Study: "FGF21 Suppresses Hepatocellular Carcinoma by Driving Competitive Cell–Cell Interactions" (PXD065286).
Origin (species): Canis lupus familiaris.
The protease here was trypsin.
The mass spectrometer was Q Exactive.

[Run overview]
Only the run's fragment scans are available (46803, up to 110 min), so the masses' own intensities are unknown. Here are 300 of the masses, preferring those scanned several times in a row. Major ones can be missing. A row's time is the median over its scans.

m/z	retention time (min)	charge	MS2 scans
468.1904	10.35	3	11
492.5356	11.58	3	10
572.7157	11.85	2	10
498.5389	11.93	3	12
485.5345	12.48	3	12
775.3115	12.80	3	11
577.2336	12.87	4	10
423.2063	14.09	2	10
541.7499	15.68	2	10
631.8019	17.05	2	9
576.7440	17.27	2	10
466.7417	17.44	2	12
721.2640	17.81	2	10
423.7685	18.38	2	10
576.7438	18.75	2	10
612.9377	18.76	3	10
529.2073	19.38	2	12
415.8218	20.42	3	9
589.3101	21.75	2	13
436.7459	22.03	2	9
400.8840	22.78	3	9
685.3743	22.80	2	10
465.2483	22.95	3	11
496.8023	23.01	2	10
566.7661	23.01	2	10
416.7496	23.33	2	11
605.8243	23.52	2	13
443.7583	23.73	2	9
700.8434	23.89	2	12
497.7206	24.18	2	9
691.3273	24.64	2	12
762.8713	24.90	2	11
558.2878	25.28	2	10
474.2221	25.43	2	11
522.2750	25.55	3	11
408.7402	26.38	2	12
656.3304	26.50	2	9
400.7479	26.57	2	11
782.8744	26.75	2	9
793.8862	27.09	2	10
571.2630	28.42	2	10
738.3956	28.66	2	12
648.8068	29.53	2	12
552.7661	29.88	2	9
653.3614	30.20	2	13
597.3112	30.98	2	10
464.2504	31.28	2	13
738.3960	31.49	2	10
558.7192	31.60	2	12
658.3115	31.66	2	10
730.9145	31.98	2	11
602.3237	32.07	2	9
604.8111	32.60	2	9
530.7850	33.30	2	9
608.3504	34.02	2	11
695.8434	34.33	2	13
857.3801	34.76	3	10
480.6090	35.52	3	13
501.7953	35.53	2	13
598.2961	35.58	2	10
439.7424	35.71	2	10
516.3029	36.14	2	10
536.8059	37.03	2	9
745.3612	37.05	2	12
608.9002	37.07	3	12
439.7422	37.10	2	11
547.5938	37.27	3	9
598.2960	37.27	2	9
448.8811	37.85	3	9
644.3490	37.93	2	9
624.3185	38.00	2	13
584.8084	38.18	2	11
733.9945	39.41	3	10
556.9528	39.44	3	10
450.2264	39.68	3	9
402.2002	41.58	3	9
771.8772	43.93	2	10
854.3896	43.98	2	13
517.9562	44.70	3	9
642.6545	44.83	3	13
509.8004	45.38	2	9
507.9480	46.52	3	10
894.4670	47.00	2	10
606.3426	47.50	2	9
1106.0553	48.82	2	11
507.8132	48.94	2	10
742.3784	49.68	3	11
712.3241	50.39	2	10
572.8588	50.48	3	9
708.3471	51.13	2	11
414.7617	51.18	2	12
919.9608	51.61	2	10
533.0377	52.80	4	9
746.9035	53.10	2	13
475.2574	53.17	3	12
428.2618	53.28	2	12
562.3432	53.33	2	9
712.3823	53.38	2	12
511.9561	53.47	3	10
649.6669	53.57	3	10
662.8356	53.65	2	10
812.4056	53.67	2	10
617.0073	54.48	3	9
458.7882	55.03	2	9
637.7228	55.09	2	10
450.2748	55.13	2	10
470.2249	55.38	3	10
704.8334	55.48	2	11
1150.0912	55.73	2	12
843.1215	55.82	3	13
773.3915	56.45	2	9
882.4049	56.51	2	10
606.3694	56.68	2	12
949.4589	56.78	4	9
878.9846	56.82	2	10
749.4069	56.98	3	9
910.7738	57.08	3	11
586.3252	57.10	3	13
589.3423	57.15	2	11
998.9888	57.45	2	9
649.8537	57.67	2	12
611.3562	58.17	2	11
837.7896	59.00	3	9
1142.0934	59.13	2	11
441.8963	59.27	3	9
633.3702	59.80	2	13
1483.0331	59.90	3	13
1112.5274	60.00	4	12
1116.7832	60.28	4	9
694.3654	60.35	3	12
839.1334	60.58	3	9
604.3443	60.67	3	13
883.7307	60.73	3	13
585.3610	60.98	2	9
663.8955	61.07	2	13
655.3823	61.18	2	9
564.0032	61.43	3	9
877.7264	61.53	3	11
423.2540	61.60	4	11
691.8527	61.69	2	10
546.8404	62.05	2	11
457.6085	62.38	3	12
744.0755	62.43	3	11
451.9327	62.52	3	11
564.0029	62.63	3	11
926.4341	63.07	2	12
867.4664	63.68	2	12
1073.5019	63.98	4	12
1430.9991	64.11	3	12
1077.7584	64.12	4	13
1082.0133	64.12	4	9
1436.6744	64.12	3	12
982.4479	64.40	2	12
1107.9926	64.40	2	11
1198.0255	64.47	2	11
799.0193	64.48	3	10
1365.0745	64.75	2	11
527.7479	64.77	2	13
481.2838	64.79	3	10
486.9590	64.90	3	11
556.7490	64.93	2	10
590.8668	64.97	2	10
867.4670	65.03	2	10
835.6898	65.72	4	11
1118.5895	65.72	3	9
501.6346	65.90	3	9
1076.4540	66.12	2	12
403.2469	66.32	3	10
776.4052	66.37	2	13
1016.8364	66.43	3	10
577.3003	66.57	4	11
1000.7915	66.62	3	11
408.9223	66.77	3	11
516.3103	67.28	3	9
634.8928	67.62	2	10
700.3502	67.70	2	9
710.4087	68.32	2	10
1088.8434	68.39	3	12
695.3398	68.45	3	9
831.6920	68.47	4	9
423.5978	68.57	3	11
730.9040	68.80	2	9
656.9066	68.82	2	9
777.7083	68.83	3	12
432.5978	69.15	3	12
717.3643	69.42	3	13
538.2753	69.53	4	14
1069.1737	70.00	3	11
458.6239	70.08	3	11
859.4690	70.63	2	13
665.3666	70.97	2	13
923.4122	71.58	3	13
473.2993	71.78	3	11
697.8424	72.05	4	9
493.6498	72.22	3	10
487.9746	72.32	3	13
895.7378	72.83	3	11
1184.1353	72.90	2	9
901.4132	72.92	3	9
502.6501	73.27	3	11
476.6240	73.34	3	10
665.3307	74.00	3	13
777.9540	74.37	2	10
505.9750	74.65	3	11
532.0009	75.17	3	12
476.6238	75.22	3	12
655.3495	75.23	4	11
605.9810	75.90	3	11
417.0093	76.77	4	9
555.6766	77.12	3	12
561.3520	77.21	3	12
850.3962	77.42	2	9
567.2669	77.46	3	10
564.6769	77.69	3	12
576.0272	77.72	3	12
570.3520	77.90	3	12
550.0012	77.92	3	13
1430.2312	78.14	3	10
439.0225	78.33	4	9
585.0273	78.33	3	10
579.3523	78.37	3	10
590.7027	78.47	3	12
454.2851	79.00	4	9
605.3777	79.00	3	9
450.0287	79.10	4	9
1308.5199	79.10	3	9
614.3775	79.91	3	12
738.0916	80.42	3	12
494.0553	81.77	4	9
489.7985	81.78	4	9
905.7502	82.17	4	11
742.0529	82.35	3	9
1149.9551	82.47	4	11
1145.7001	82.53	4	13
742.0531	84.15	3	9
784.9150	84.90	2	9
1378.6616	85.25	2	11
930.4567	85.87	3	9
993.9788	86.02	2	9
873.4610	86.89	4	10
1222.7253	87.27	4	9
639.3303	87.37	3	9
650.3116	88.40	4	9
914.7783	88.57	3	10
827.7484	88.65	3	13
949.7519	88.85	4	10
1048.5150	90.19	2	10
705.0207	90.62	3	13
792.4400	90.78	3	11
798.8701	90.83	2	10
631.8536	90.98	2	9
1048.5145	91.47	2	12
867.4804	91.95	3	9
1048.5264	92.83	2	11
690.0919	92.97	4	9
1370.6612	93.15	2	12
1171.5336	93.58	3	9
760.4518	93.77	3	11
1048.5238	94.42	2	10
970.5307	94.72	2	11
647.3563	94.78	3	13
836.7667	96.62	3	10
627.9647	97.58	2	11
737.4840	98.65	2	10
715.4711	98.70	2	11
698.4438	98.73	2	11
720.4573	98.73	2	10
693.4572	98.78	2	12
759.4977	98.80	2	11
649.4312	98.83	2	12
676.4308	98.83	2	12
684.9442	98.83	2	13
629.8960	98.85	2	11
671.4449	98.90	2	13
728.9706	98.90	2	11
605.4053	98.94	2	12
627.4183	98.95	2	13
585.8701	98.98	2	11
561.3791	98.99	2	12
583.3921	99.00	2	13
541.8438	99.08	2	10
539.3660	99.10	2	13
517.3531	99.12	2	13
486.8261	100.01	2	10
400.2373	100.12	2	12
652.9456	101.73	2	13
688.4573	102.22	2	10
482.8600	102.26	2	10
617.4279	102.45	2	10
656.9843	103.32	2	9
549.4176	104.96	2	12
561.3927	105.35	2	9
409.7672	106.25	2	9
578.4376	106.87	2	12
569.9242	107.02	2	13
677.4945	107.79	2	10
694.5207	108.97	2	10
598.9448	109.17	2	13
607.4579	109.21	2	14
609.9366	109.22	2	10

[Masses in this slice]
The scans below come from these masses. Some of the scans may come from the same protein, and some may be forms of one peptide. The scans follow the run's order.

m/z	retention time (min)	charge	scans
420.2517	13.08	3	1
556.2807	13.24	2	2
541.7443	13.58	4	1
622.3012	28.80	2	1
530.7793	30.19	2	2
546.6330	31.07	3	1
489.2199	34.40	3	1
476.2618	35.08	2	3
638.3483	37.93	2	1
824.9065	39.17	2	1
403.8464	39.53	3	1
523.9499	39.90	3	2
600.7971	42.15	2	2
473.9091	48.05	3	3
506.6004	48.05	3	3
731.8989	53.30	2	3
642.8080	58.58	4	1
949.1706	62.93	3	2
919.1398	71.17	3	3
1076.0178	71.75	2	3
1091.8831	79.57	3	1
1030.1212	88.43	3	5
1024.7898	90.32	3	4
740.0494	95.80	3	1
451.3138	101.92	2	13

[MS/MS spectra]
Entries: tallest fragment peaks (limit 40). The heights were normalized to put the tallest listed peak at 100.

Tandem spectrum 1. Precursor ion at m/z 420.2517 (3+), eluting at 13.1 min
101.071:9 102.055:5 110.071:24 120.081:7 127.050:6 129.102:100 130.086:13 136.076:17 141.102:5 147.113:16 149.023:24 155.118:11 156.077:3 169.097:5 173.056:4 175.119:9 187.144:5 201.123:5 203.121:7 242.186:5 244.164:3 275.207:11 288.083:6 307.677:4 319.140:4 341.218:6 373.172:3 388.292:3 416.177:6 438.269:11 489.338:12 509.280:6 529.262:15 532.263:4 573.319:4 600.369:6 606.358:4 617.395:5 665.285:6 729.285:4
Leading candidate: LKGDDLQTIKK
Assignment confidence: 99%
Protein: RRM domain-containing protein (HNRNPC, A0A8P0TC86)
Ions assigned: 101.071 is immonium Q; 129.102 is y1-H2O; 130.086 is y1-NH3; 141.102 is b3-H2O(2+); 147.113 is y1; 242.186 is b2; 275.207 is y2; 288.083 is GDD internal; 388.292 is y3; 416.177 is KGDD internal; 489.338 is y4; 509.280 is y9(2+); 529.262 is b5; 573.319 is y10(2+); 600.369 is y5-NH3; 617.395 is y5

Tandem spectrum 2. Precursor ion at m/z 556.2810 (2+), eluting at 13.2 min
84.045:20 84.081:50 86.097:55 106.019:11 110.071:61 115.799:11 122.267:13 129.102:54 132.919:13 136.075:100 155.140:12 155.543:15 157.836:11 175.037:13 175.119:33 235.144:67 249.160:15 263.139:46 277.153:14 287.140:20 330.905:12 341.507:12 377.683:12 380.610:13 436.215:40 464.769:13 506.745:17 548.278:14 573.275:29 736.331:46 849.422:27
Leading candidate: VYIYHSSSR
Assignment confidence: 99%
Protein: Integrin subunit alpha 3 (ITGA3, A0A8C0S8I9)
Ions assigned: 86.097 is immonium L/I; 110.071 is immonium H; 136.075 is immonium Y; 175.119 is y1; 235.144 is a2; 249.160 is YI-CO internal; 263.139 is b2; 277.153 is YI internal; 287.140 is y5(2+); 436.215 is y4; 506.745 is y8(2+); 573.275 is y5; 736.331 is y6; 849.422 is y7

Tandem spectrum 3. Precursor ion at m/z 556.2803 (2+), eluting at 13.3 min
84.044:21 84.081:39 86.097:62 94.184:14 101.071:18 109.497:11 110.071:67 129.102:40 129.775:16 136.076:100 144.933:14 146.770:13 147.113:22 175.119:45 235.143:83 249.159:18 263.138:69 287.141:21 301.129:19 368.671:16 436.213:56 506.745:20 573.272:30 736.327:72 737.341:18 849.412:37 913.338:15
Same precursor as scan 2 and at about the same time. The peaks in common include that scan's b2, y1, y4, y5, y5(2+), y7 and y8(2+).
Leading candidate: VYIYHSSSR
Assignment confidence: 99%
Protein: Integrin subunit alpha 3 (ITGA3, A0A8C0S8I9)
Ions assigned: 86.097 is immonium L/I; 110.071 is immonium H; 136.076 is immonium Y; 175.119 is y1; 235.143 is a2; 263.138 is b2; 287.141 is y5(2+); 301.129 is YH internal; 368.671 is y6(2+); 436.213 is y4; 506.745 is y8(2+); 573.272 is y5; 849.412 is y7

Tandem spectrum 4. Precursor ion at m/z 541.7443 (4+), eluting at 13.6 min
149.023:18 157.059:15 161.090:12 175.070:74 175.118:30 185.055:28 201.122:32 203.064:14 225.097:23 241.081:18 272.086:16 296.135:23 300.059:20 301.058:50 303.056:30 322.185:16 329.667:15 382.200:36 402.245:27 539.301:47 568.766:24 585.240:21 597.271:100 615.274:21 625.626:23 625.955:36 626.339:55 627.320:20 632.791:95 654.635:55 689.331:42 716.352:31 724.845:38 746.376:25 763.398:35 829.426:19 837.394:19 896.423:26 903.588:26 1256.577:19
Leading candidate: DSSAMSHAIAGGGSGDHSHQVR
Assignment confidence: 99%
Protein: Protein kinase C iota type (PRKCI, A0A8P0NG95)
Ions assigned: 175.070 is a2; 175.118 is y1; 185.055 is b2-H2O; 203.064 is b2; 225.097 is SH internal; 272.086 is b3-H2O; 296.135 is SHA internal; 322.185 is HAI internal; 382.200 is y6(2+); 402.245 is y3; 539.301 is y4; 568.766 is y11(2+); 597.271 is y12(2+); 615.274 is b14(2+); 625.626 is y19(3+); 625.955 is y19(3+) iso1; 626.339 is y5; 632.791 is y13(2+); 654.635 is y20(3+); 689.331 is y14(2+); 716.352 is y15-NH3(2+); 724.845 is y15(2+); 746.376 is y6-NH3; 763.398 is y6

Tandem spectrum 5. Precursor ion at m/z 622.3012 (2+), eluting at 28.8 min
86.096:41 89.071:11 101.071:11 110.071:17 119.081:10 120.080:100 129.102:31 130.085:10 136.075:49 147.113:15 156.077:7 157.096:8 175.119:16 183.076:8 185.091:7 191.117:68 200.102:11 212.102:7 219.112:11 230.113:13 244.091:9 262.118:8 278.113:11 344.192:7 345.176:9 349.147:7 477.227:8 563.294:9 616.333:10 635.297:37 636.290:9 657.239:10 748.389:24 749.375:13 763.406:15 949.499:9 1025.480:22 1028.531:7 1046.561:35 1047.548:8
Leading candidate: AFGGYLGTDQSK
Assignment confidence: 90%
Protein: S-formylglutathione hydrolase (ESD, A0A8C0P9F0)
Ions assigned: 86.096 is immonium L/I; 101.071 is immonium Q; 120.080 is immonium F; 129.102 is y1-H2O; 130.085 is y1-NH3; 136.075 is immonium Y; 147.113 is y1; 191.117 is a2; 219.112 is b2; 244.091 is DQ internal; 262.118 is FGG internal; 278.113 is GGY internal; 344.192 is y3-H2O; 345.176 is y3-NH3; 477.227 is y4; 635.297 is y6; 748.389 is y7; 1025.480 is y10

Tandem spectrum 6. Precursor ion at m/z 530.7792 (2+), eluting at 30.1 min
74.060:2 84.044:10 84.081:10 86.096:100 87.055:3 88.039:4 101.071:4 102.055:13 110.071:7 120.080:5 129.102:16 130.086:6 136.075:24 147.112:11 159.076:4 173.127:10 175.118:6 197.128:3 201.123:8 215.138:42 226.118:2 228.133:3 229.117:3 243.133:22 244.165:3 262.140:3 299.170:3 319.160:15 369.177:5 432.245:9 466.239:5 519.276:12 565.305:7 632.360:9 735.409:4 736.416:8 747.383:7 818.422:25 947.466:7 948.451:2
Leading candidate: LEADLSLGDK
Assignment confidence: 99%
Protein: AHNAK nucleoprotein 2 (A0A8C0MAN8)
Ions assigned: 84.044 is immonium E-H2O; 84.081 is immonium K-NH3; 86.096 is immonium L/I; 88.039 is immonium D; 102.055 is immonium E; 129.102 is y1-H2O; 130.086 is y1-NH3; 147.112 is y1; 173.127 is LS-CO internal; 201.123 is LS internal; 215.138 is a2; 229.117 is DL internal; 243.133 is b2; 262.140 is y2; 319.160 is y3; 432.245 is y4; 519.276 is y5; 632.360 is y6; 747.383 is y7; 818.422 is y8; 947.466 is y9

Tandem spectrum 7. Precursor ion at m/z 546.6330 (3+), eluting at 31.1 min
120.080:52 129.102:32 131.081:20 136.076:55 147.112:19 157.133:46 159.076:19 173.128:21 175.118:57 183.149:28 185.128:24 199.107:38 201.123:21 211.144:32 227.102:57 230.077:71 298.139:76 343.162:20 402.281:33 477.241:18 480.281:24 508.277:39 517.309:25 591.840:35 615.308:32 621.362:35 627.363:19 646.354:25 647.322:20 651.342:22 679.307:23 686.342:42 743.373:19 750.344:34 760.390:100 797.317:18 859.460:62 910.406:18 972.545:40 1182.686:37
Leading candidate: ASPEAPLLVNEDVKR
Assignment confidence: 99%
Protein: Dolichyl-diphosphooligosaccharide--protein glycosyltransferase subunit 1 (RPN1, E2RQ08)
Ions assigned: 131.081 is a2; 159.076 is b2; 175.118 is y1; 298.139 is PEA internal; 343.162 is VNE internal; 402.281 is y3; 508.277 is PEAPL internal; 517.309 is y4; 591.840 is y10(2+); 621.362 is PEAPLL internal; 627.363 is y11(2+); 646.354 is y5; 743.373 is y6-NH3; 760.390 is y6; 859.460 is y7; 972.545 is y8; 1182.686 is y10

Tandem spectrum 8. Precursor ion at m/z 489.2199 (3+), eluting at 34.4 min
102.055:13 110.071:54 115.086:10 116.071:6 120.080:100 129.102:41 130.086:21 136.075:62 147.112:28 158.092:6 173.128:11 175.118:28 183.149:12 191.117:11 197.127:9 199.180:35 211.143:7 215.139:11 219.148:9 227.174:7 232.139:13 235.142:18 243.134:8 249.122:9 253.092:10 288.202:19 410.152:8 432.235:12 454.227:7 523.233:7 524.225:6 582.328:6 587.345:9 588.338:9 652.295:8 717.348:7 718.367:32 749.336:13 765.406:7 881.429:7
Leading candidate: VFEHDSVELNC[+45.9877]K
Assignment confidence: 60%
Other contenders: something else (40%)
Protein: S-formylglutathione hydrolase (ESD, A0A8C0P9F0), if the peptide is right
Ions assigned: 102.055 is immonium E; 110.071 is immonium H; 120.080 is immonium F; 129.102 is y1-H2O; 130.086 is y1-NH3; 147.112 is y1; 219.148 is a2; 410.152 is y3; 523.233 is y4

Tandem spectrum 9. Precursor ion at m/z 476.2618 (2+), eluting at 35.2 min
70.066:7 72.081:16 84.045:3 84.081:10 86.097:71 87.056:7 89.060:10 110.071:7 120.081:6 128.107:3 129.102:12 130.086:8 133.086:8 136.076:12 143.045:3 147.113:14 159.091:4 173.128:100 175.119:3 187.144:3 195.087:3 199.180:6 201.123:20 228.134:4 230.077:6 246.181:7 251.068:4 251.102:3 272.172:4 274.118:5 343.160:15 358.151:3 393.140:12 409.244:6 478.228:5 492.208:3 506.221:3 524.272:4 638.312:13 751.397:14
Leading candidate: no reliable match

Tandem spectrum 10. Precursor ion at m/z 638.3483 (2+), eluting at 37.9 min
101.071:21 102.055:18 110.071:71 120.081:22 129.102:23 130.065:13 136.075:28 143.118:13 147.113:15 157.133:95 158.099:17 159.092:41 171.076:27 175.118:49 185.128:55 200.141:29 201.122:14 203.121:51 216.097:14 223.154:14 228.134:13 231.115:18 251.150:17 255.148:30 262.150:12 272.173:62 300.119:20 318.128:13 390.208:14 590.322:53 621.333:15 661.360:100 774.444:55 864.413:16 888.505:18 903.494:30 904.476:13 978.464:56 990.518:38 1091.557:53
Leading candidate: ALTSEIASLQSR
Assignment confidence: 99%
Protein: Dolichyl-diphosphooligosaccharide--protein glycosyltransferase subunit 1 (RPN1, E2RQ08)
Ions assigned: 101.071 is immonium Q; 102.055 is immonium E; 157.133 is a2; 175.118 is y1; 185.128 is b2; 201.122 is SL internal; 216.097 is QS internal; 262.150 is y2; 300.119 is TSE-H2O internal; 318.128 is TSE internal; 390.208 is y3; 590.322 is y5; 661.360 is y6; 774.444 is y7; 903.494 is y8; 990.518 is y9; 1091.557 is y10

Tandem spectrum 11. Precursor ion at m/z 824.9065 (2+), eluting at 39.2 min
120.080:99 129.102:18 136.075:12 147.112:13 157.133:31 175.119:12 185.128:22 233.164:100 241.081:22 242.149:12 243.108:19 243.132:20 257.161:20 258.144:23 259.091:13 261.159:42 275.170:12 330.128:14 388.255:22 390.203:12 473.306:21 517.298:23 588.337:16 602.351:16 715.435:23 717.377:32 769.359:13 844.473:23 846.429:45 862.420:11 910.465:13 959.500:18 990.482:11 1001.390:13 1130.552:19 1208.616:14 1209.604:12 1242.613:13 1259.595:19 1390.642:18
Leading candidate: FLEEGNIEEAEIQK
Assignment confidence: 99%
Protein: Oxysterol-binding protein (OSBPL3, A0A8C0QM67)
Ions assigned: 120.080 is immonium F; 129.102 is y1-H2O; 147.112 is y1; 233.164 is a2; 241.081 is EE-H2O internal; 242.149 is IQ internal; 243.132 is LE internal; 257.161 is y2-H2O; 258.144 is y2-NH3; 259.091 is EE internal; 261.159 is b2; 275.170 is y2; 330.128 is EEA internal; 388.255 is y3; 390.203 is b3; 517.298 is y4; 588.337 is y5; 717.377 is y6; 846.429 is y7; 959.500 is y8; 1130.552 is y10; 1259.595 is y11

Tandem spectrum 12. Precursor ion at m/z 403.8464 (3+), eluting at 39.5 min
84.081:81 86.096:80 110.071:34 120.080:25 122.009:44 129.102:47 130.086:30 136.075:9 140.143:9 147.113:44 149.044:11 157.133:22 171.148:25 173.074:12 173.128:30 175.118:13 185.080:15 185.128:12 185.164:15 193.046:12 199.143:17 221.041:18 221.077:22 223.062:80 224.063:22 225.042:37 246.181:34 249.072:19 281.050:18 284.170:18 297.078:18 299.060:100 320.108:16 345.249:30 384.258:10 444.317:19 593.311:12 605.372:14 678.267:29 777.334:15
Leading candidate: VC[+45.9877]ALVSC[+45.9877]ASHK
Assignment confidence: 90%
Protein: Aldo-keto reductase family 1 member B1 (A0A8C0P001)
Ions assigned: 84.081 is immonium K-NH3; 86.096 is immonium L/I; 110.071 is immonium H; 129.102 is y1-H2O; 130.086 is y1-NH3; 147.113 is y1; 221.077 is a2; 249.072 is b2; 284.170 is y2; 320.108 is b3; 678.267 is y6; 777.334 is y7

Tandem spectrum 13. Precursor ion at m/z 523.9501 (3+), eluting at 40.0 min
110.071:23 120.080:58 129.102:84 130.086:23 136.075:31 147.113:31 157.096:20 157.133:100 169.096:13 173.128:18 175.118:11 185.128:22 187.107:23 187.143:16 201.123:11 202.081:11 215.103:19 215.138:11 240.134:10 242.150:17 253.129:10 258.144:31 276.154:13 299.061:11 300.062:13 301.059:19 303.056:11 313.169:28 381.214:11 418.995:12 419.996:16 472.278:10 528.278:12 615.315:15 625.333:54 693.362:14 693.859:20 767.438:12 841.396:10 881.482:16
Leading candidate: AIGVSNFNHLQIEK
Assignment confidence: 99%
Protein: Aldo-keto reductase family 1 member B1 (A0A8C0P001)
Ions assigned: 110.071 is immonium H; 120.080 is immonium F; 129.102 is y1-H2O; 130.086 is y1-NH3; 147.113 is y1; 157.096 is GV internal; 157.133 is a2; 169.096 is VS-H2O internal; 185.128 is b2; 187.107 is VS internal; 202.081 is SN internal; 242.150 is b3; 258.144 is y2-H2O; 276.154 is y2; 615.315 is y10(2+); 693.362 is y12(2+); 693.859 is y12(2+) iso1; 767.438 is y6; 881.482 is y7

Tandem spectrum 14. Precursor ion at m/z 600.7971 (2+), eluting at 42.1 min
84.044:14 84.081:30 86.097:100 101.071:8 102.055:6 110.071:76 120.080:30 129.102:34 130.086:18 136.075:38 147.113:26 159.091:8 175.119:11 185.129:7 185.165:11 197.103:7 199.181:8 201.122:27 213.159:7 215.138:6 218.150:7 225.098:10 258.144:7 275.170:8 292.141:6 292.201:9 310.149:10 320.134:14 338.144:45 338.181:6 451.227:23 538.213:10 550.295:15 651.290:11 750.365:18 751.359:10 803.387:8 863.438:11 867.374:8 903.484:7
Leading candidate: [+42.0106]-ASHLVLC[+45.9877]NGAK
Assignment confidence: 90%
Protein: Aldo-keto reductase family 1 member B1 (A0A8C0P001)
Ions assigned: 84.081 is immonium K-NH3; 86.097 is immonium L/I; 110.071 is immonium H; 129.102 is y1-H2O; 130.086 is y1-NH3; 147.113 is y1; 185.165 is LV-CO internal; 197.103 is SH-CO internal; 201.122 is y2-NH3; 213.159 is LV internal; 218.150 is y2; 225.098 is SH internal; 258.144 is y3-NH3; 275.170 is y3; 310.149 is a3; 320.134 is b3-H2O; 338.144 is b3; 338.181 is SHL internal; 451.227 is b4; 538.213 is y5; 550.295 is b5; 651.290 is y6; 750.365 is y7; 863.438 is y8

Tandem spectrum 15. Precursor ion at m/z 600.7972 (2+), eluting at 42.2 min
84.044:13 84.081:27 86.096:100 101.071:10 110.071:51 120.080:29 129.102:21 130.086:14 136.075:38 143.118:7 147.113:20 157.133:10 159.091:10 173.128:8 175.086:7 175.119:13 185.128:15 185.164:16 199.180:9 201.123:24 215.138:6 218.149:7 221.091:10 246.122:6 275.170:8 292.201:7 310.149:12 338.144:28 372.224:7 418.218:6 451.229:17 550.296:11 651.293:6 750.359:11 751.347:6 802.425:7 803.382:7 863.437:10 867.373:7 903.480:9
Same precursor as scan 14 and at about the same time. Shared peaks include that scan's b4, b5, y1, y2, y3, y6, y7 and y8.
Leading candidate: [+42.0106]-ASHLVLC[+45.9877]NGAK
Assignment confidence: 90%
Protein: Aldo-keto reductase family 1 member B1 (A0A8C0P001)
Ions assigned: 84.081 is immonium K-NH3; 86.096 is immonium L/I; 110.071 is immonium H; 129.102 is y1-H2O; 130.086 is y1-NH3; 147.113 is y1; 201.123 is y2-NH3; 218.149 is y2; 275.170 is y3; 310.149 is a3; 338.144 is b3; 451.229 is b4; 550.296 is b5; 651.293 is y6; 750.359 is y7; 863.437 is y8

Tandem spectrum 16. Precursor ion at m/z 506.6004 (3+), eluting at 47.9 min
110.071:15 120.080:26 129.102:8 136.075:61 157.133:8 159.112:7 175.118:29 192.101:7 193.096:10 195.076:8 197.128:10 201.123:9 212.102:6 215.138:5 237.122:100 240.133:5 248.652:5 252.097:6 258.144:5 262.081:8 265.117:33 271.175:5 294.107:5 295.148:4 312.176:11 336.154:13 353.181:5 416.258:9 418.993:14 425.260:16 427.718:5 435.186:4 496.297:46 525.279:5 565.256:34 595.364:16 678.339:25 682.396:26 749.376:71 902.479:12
Leading candidate: NPGSLFGYSVALHR
Assignment confidence: 99%
Protein: Integrin subunit alpha 3 (ITGA3, A0A8C0S8I9)
Ions assigned: 110.071 is immonium H; 120.080 is immonium F; 136.075 is immonium Y; 175.118 is y1; 195.076 is b2-NH3; 201.123 is SL internal; 212.102 is b2; 240.133 is GSL-H2O internal; 248.652 is y4(2+); 252.097 is b3-NH3; 258.144 is GSL internal; 295.148 is y2-NH3; 312.176 is y2; 425.260 is y3; 496.297 is y4; 525.279 is y9(2+); 595.364 is y5; 682.396 is y6; 902.479 is y8

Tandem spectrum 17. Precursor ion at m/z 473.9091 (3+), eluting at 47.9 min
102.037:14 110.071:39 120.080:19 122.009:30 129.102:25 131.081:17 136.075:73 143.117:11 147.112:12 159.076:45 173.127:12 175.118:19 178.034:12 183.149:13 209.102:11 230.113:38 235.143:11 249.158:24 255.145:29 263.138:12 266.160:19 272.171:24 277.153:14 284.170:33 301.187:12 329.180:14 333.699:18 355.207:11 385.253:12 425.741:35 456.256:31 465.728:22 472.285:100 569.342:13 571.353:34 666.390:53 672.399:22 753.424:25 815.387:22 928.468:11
Leading candidate: TGAVYLC[+45.9877]PLTAHK
Assignment confidence: 90%
Protein: Integrin subunit alpha 3 (ITGA3, A0A8C0S8I9)
Ions assigned: 110.071 is immonium H; 129.102 is y1-H2O; 131.081 is a2; 136.075 is immonium Y; 147.112 is y1; 159.076 is b2; 209.102 is AH internal; 230.113 is b3; 235.143 is VY-CO internal; 249.158 is YL-CO internal; 263.138 is VY internal; 266.160 is y2-H2O; 277.153 is YL internal; 284.170 is y2; 301.187 is a4; 329.180 is b4; 333.699 is y6(2+); 355.207 is y3; 456.256 is y4; 569.342 is y5; 666.390 is y6; 815.387 is y7; 928.468 is y8

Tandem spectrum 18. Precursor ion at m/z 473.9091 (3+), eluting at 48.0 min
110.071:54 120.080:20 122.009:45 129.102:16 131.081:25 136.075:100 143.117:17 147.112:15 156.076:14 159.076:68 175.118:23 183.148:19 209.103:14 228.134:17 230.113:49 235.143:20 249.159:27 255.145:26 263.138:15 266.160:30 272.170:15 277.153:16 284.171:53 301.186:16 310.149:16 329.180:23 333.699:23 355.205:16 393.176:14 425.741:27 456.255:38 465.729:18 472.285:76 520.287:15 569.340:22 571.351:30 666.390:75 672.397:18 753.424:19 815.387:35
The same precursor as scan 17 and at about the same time. The peaks in common include that scan's y1, y2, y3, y4, y5, y6, y6(2+) and y7.
Leading candidate: TGAVYLC[+45.9877]PLTAHK
Assignment confidence: 90%
Protein: Integrin subunit alpha 3 (ITGA3, A0A8C0S8I9)
Ions assigned: 110.071 is immonium H; 129.102 is y1-H2O; 131.081 is a2; 136.075 is immonium Y; 147.112 is y1; 159.076 is b2; 209.103 is AH internal; 228.134 is GAV internal; 230.113 is b3; 235.143 is VY-CO internal; 249.159 is YL-CO internal; 263.138 is VY internal; 266.160 is y2-H2O; 277.153 is YL internal; 284.171 is y2; 301.186 is a4; 310.149 is TAH internal; 329.180 is b4; 333.699 is y6(2+); 355.205 is y3; 456.255 is y4; 520.287 is PLTAH internal; 569.340 is y5; 666.390 is y6; 815.387 is y7

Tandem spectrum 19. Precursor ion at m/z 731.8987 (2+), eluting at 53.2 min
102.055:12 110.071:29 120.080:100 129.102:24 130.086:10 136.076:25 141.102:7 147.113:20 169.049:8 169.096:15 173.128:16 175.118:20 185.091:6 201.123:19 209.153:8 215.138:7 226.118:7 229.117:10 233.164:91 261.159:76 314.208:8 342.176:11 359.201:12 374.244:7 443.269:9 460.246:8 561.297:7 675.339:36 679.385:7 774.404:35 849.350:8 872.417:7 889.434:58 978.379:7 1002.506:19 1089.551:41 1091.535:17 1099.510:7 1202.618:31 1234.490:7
Leading candidate: LFLSIDVTNTPSR
Assignment confidence: 99%
Protein: Integrin subunit alpha 3 (ITGA3, A0A8C0S8I9)
Ions assigned: 120.080 is immonium F; 173.128 is LS-CO internal; 175.118 is y1; 185.091 is PS internal; 201.123 is LS internal; 229.117 is ID internal; 233.164 is a2; 261.159 is b2; 314.208 is LSI internal; 342.176 is y3-NH3; 359.201 is y3; 374.244 is b3; 443.269 is b4-H2O; 460.246 is y4; 675.339 is y6; 774.404 is y7; 872.417 is y8-NH3; 889.434 is y8; 1002.506 is y9; 1089.551 is y10; 1202.618 is y11

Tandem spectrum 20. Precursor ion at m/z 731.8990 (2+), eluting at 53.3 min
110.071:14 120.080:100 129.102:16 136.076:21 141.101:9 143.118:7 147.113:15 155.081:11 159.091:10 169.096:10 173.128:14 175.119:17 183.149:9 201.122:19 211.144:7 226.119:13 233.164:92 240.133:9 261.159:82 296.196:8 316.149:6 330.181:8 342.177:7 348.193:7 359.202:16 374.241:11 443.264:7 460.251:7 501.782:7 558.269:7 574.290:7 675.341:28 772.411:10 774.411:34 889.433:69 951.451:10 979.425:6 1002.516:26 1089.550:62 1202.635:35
Same precursor as scan 19 and at about the same time. Shared peaks include scan 19's y3, y4, y6, y7, y8, y9, y10 and y11.
Leading candidate: LFLSIDVTNTPSR
Assignment confidence: 99%
Protein: Integrin subunit alpha 3 (ITGA3, A0A8C0S8I9)
Ions assigned: 120.080 is immonium F; 173.128 is LS-CO internal; 175.119 is y1; 201.122 is LS internal; 233.164 is a2; 261.159 is b2; 316.149 is SID internal; 330.181 is FLS-H2O internal; 342.177 is y3-NH3; 348.193 is FLS internal; 359.202 is y3; 374.241 is b3; 443.264 is b4-H2O; 460.251 is y4; 574.290 is y5; 675.341 is y6; 774.411 is y7; 889.433 is y8; 1002.516 is y9; 1089.550 is y10; 1202.635 is y11

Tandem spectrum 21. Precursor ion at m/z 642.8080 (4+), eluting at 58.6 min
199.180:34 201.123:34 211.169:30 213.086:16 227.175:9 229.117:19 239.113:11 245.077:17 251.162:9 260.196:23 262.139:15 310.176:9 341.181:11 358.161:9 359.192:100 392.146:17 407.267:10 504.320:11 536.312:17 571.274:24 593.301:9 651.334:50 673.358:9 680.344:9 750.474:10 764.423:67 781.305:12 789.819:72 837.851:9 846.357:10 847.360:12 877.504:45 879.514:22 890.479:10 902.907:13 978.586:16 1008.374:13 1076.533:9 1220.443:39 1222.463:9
Leading candidate: none found

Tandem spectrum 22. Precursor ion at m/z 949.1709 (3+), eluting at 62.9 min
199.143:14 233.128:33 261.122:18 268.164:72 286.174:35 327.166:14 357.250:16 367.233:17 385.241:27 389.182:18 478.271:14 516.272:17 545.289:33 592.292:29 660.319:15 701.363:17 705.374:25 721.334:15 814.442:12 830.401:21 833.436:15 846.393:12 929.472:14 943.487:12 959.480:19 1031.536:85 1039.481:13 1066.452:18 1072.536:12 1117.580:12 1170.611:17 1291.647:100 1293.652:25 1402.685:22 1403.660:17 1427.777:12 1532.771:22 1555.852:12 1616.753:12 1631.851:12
Leading candidate: VSVVVETVYTHVLQPYPTQITQSEK
Assignment confidence: 90%
Protein: Dolichyl-diphosphooligosaccharide--protein glycosyltransferase subunit 1 (RPN1, E2RQ08)
Ions assigned: 199.143 is VV internal; 233.128 is PY-CO internal; 261.122 is PY internal; 268.164 is b3-H2O; 286.174 is b3; 327.166 is PTQ internal; 357.250 is a4; 367.233 is b4-H2O; 385.241 is b4; 389.182 is QPY internal; 478.271 is HVLQ internal; 516.272 is y9(2+); 592.292 is y5; 701.363 is y12-H2O(2+); 705.374 is y6; 833.436 is y7; 943.487 is precursor-NH3(3+); 1031.536 is y9; 1291.647 is y11; 1402.685 is y12-NH3; 1532.771 is y13; 1631.851 is y14

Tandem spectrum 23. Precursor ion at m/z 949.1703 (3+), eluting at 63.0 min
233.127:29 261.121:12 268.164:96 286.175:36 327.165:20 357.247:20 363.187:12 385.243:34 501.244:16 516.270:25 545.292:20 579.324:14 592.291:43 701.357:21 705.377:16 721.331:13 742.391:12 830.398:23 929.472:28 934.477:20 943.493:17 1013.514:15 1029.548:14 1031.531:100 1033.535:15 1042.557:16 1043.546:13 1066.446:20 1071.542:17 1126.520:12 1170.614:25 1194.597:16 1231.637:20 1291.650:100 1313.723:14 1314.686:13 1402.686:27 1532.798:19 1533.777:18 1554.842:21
The same precursor as scan 22 and at about the same time. Shared peaks include scan 22's b3, b4, y5, y6, y9, y9(2+), y11 and y13.
Leading candidate: VSVVVETVYTHVLQPYPTQITQSEK
Assignment confidence: 90%
Protein: Dolichyl-diphosphooligosaccharide--protein glycosyltransferase subunit 1 (RPN1, E2RQ08)
Ions assigned: 233.127 is PY-CO internal; 261.121 is PY internal; 268.164 is b3-H2O; 286.175 is b3; 327.165 is PTQ internal; 357.247 is a4; 363.187 is y3; 385.243 is b4; 501.244 is VYTH internal; 516.270 is y9(2+); 592.291 is y5; 701.357 is y12-H2O(2+); 705.377 is y6; 934.477 is y8; 943.493 is precursor-NH3(3+); 1013.514 is y9-H2O; 1031.531 is y9; 1194.597 is y10; 1291.650 is y11; 1313.723 is b12; 1402.686 is y12-NH3; 1532.798 is y13; 1554.842 is b14

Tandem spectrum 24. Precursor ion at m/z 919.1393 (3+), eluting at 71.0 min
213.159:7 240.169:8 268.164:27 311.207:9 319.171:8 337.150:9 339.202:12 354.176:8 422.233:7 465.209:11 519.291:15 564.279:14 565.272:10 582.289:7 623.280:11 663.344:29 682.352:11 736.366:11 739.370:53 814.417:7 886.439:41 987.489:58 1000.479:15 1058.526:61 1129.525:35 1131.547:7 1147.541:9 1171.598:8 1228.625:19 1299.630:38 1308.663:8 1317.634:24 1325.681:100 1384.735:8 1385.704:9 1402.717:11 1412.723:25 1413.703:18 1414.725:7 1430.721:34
Leading candidate: EPQQVIHGEELGLPGLATFGYSLSGR
Assignment confidence: 99%
Protein: Integrin subunit alpha 3 (ITGA3, A0A8C0S8I9)
Ions assigned: 213.159 is VI internal; 268.164 is GLP internal; 319.171 is y3; 337.150 is b3-H2O; 339.202 is PGLA internal; 354.176 is PQQ internal; 465.209 is b4-H2O; 519.291 is y5; 564.279 is b5-H2O; 582.289 is b5; 663.344 is y13(2+); 682.352 is y6; 739.370 is y7; 814.417 is b7-H2O; 886.439 is y8; 987.489 is y9; 1000.479 is b9-H2O; 1058.526 is y10; 1129.525 is b10-H2O; 1147.541 is b10; 1171.598 is y11; 1228.625 is y12; 1299.630 is b12-H2O; 1308.663 is y13-NH3; 1317.634 is b12; 1325.681 is y13; 1412.723 is b13-H2O; 1413.703 is b13-NH3; 1430.721 is b13

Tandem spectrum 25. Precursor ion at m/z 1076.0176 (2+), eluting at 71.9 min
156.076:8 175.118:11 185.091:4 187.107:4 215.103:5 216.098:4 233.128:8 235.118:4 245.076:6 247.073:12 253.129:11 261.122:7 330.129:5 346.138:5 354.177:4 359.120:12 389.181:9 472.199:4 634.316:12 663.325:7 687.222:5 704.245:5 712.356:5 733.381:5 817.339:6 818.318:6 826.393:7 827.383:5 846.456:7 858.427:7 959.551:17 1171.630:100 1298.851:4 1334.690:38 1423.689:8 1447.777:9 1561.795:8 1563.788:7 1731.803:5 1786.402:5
Leading candidate: MDVDENLYPDLLVGSLSDR
Assignment confidence: 99%
Protein: Integrin subunit alpha 3 (ITGA3, A0A8C0S8I9)
Ions assigned: 175.118 is y1; 187.107 is DV-CO internal; 215.103 is DV internal; 233.128 is YP-CO internal; 245.076 is DE internal; 247.073 is b2; 261.122 is YP internal; 330.129 is DVD internal; 346.138 is b3; 359.120 is DEN internal; 472.199 is DENL internal; 634.316 is y6; 687.222 is b6-NH3; 704.245 is b6; 733.381 is y7; 817.339 is b7; 846.456 is y8; 959.551 is y9; 1171.630 is y11; 1334.690 is y12; 1447.777 is y13; 1561.795 is y14

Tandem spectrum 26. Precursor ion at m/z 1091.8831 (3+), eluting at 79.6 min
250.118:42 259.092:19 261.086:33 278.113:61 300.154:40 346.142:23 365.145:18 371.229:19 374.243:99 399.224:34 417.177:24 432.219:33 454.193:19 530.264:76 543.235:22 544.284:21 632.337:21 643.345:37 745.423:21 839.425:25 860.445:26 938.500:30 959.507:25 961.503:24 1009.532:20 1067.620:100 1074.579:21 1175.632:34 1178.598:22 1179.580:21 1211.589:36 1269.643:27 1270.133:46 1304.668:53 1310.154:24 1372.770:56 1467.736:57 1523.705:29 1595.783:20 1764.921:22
Leading candidate: EEVGGAIYVFMNQAGTSFPAHPSLLLQGPSR
Assignment confidence: 60%
Other contenders: something else (40%)
Protein: Integrin subunit alpha 3 (ITGA3, A0A8C0S8I9), if the peptide is right
Ions assigned: 259.092 is b2; 454.193 is b5-H2O; 543.235 is b6; 544.284 is y5; 1067.620 is y10; 1178.598 is y22(2+); 1372.770 is y13

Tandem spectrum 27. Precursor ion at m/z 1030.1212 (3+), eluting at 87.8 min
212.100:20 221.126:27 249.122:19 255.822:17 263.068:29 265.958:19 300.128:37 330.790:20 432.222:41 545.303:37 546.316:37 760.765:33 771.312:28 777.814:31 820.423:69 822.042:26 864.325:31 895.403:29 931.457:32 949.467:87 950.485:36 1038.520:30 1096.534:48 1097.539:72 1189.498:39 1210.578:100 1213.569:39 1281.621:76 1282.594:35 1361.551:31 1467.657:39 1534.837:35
Leading candidate: FTLDC[+45.9877]THPVEDGIM[+15.9949]DAANFEQFLQER
Assignment confidence: 90%
Protein: Large ribosomal subunit protein eL22 (RPL22, A0A8C0MDD5)
Ions assigned: 221.126 is a2; 249.122 is b2; 263.068 is M[+15.9949]D internal; 432.222 is y3; 545.303 is y4; 820.423 is y6; 864.325 is b7; 931.457 is y7-H2O; 949.467 is y7; 1096.534 is y8; 1189.498 is b10; 1210.578 is y9; 1281.621 is y10; 1361.551 is b12; 1467.657 is y12

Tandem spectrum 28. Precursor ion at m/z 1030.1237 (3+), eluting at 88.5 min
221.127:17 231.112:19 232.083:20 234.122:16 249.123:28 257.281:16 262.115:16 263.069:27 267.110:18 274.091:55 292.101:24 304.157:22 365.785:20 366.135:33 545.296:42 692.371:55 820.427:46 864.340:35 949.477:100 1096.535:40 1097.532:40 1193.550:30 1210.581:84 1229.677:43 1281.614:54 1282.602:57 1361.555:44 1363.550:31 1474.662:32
Same precursor as scan 27. Shared peaks include scan 27's b7, b12, y4, y6, y7, y8, y9 and y10.
Leading candidate: FTLDC[+45.9877]THPVEDGIM[+15.9949]DAANFEQFLQER
Assignment confidence: 90%
Protein: Large ribosomal subunit protein eL22 (RPL22, A0A8C0MDD5)
Ions assigned: 221.127 is a2; 231.112 is b2-H2O; 249.123 is b2; 263.069 is M[+15.9949]D internal; 304.157 is y2; 545.296 is y4; 692.371 is y5; 820.427 is y6; 864.340 is b7; 949.477 is y7; 1096.535 is y8; 1097.532 is y8 iso1; 1193.550 is y9-NH3; 1210.581 is y9; 1281.614 is y10; 1361.555 is b12; 1474.662 is b13

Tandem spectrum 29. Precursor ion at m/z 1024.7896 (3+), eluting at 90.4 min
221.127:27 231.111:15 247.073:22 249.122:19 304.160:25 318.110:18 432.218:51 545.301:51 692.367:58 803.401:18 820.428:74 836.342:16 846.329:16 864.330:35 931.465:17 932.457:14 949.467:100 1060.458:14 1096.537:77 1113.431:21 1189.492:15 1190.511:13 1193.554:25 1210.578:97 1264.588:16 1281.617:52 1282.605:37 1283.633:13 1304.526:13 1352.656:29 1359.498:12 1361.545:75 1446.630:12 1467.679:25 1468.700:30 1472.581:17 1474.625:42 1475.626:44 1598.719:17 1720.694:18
Compared with scan 27, this peptide measures about 15.99 Da lighter. Shared peaks include that scan's y3, y4, y6, y7, y8, y9, y10 and y12.
Leading candidate: FTLDC[+45.9877]THPVEDGIMDAANFEQFLQER
Assignment confidence: 90%
Protein: Large ribosomal subunit protein eL22 (RPL22, A0A8C0MDD5)
Ions assigned: 221.127 is a2; 231.111 is b2-H2O; 247.073 is MD internal; 249.122 is b2; 304.160 is y2; 318.110 is MDA internal; 432.218 is y3; 545.301 is y4; 692.367 is y5; 803.401 is y6-NH3; 820.428 is y6; 836.342 is a7; 846.329 is b7-H2O; 864.330 is b7; 931.465 is y7-H2O; 949.467 is y7; 1060.458 is b9; 1096.537 is y8; 1189.492 is b10; 1193.554 is y9-NH3; 1210.578 is y9; 1264.588 is y10-NH3; 1281.617 is y10; 1304.526 is b11; 1352.656 is y11; 1361.545 is b12; 1446.630 is a13; 1467.679 is y12; 1474.625 is b13; 1475.626 is b13 iso1; 1598.719 is y13; 1720.694 is b15

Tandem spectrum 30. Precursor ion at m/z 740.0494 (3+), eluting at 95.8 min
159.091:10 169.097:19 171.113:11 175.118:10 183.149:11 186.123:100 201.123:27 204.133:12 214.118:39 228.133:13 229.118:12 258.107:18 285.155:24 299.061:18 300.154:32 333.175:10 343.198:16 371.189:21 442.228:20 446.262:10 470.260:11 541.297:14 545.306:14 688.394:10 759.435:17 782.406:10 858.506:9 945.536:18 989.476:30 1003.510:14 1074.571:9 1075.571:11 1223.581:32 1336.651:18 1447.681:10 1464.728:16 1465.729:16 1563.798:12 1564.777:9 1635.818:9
Leading candidate: NVAADIAVQLC[+45.9877]ESVANKLEGK
Assignment confidence: 90%
Protein: Signal recognition particle receptor subunit alpha (SRPRA, P06625)
Ions assigned: 171.113 is VA internal; 186.123 is a2; 201.123 is DI-CO internal; 204.133 is y2; 214.118 is b2; 228.133 is VQ internal; 229.118 is DI internal; 258.107 is AAD internal; 285.155 is b3; 300.154 is ADI internal; 333.175 is y3; 371.189 is AADI internal; 446.262 is y4; 688.394 is y6; 759.435 is y7; 782.406 is y14(2+); 858.506 is y8; 945.536 is y9; 1074.571 is y10; 1075.571 is y10 iso1; 1223.581 is y11; 1336.651 is y12; 1447.681 is y13-NH3; 1464.728 is y13; 1465.729 is y13 iso1; 1563.798 is y14

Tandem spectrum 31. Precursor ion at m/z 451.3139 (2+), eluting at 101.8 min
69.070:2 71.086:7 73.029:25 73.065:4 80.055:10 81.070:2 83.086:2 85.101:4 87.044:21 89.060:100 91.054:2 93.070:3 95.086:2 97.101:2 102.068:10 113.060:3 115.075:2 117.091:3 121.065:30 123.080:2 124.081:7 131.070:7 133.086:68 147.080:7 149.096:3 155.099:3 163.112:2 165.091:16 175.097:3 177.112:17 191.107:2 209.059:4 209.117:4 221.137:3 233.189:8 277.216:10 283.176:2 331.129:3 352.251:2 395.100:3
Leading candidate: not identified

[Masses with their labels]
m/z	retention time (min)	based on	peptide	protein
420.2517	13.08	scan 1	LKGDDLQTIKK	HNRNPC
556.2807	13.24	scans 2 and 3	VYIYHSSSR	ITGA3
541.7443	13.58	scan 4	DSSAMSHAIAGGGSGDHSHQVR	PRKCI
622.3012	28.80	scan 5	AFGGYLGTDQSK	ESD
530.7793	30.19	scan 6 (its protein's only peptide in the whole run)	LEADLSLGDK	AHNAK nucleoprotein 2 (A0A8C0MAN8) (rests on one peptide)
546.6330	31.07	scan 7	ASPEAPLLVNEDVKR	RPN1
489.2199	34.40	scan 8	VFEHDSVELNC[+45.9877]K (uncertain)	ESD, if the peptide is right
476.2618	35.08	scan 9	not assigned	-
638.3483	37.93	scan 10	ALTSEIASLQSR	RPN1
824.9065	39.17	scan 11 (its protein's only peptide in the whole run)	FLEEGNIEEAEIQK	OSBPL3 (rests on one peptide)
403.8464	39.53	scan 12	VC[+45.9877]ALVSC[+45.9877]ASHK	Aldo-keto reductase family 1 member B1 (A0A8C0P001)
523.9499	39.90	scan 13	AIGVSNFNHLQIEK	Aldo-keto reductase family 1 member B1 (A0A8C0P001)
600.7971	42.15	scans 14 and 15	[+42.0106]-ASHLVLC[+45.9877]NGAK	Aldo-keto reductase family 1 member B1 (A0A8C0P001)
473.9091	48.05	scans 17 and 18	TGAVYLC[+45.9877]PLTAHK	ITGA3
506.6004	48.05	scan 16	NPGSLFGYSVALHR	ITGA3
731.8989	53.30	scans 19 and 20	LFLSIDVTNTPSR	ITGA3
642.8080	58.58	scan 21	not assigned	-
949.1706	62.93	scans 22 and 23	VSVVVETVYTHVLQPYPTQITQSEK	RPN1
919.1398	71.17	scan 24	EPQQVIHGEELGLPGLATFGYSLSGR	ITGA3
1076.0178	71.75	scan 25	MDVDENLYPDLLVGSLSDR	ITGA3
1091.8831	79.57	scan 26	EEVGGAIYVFMNQAGTSFPAHPSLLLQGPSR (uncertain)	ITGA3, if the peptide is right
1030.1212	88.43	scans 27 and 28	FTLDC[+45.9877]THPVEDGIM[+15.9949]DAANFEQFLQER	RPL22
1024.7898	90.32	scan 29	FTLDC[+45.9877]THPVEDGIMDAANFEQFLQER	RPL22
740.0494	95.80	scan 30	NVAADIAVQLC[+45.9877]ESVANKLEGK	SRPRA
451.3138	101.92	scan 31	not assigned	-

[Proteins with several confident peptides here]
- Scans 2, 3, 16, 17, 18, 19, 20, 24 and 25: 6 peptides of Integrin subunit alpha 3 (ITGA3, A0A8C0S8I9). These scans cover residues 47-60, 88-100, 399-407, 412-456 and 651-663 of its 1066 residues. Scan 26 may belong here too.
- Scans 7, 10, 22 and 23: 3 peptides of Dolichyl-diphosphooligosaccharide--protein glycosyltransferase subunit 1 (RPN1, E2RQ08). These scans cover residues 24-38, 127-151 and 525-536 of its 607 residues.
- Scans 12, 13, 14 and 15: 3 peptides of Aldo-keto reductase family 1 member B1 (A0A8C0P001). These scans cover residues 29-39, 183-196 and 325-335 of its 343 residues.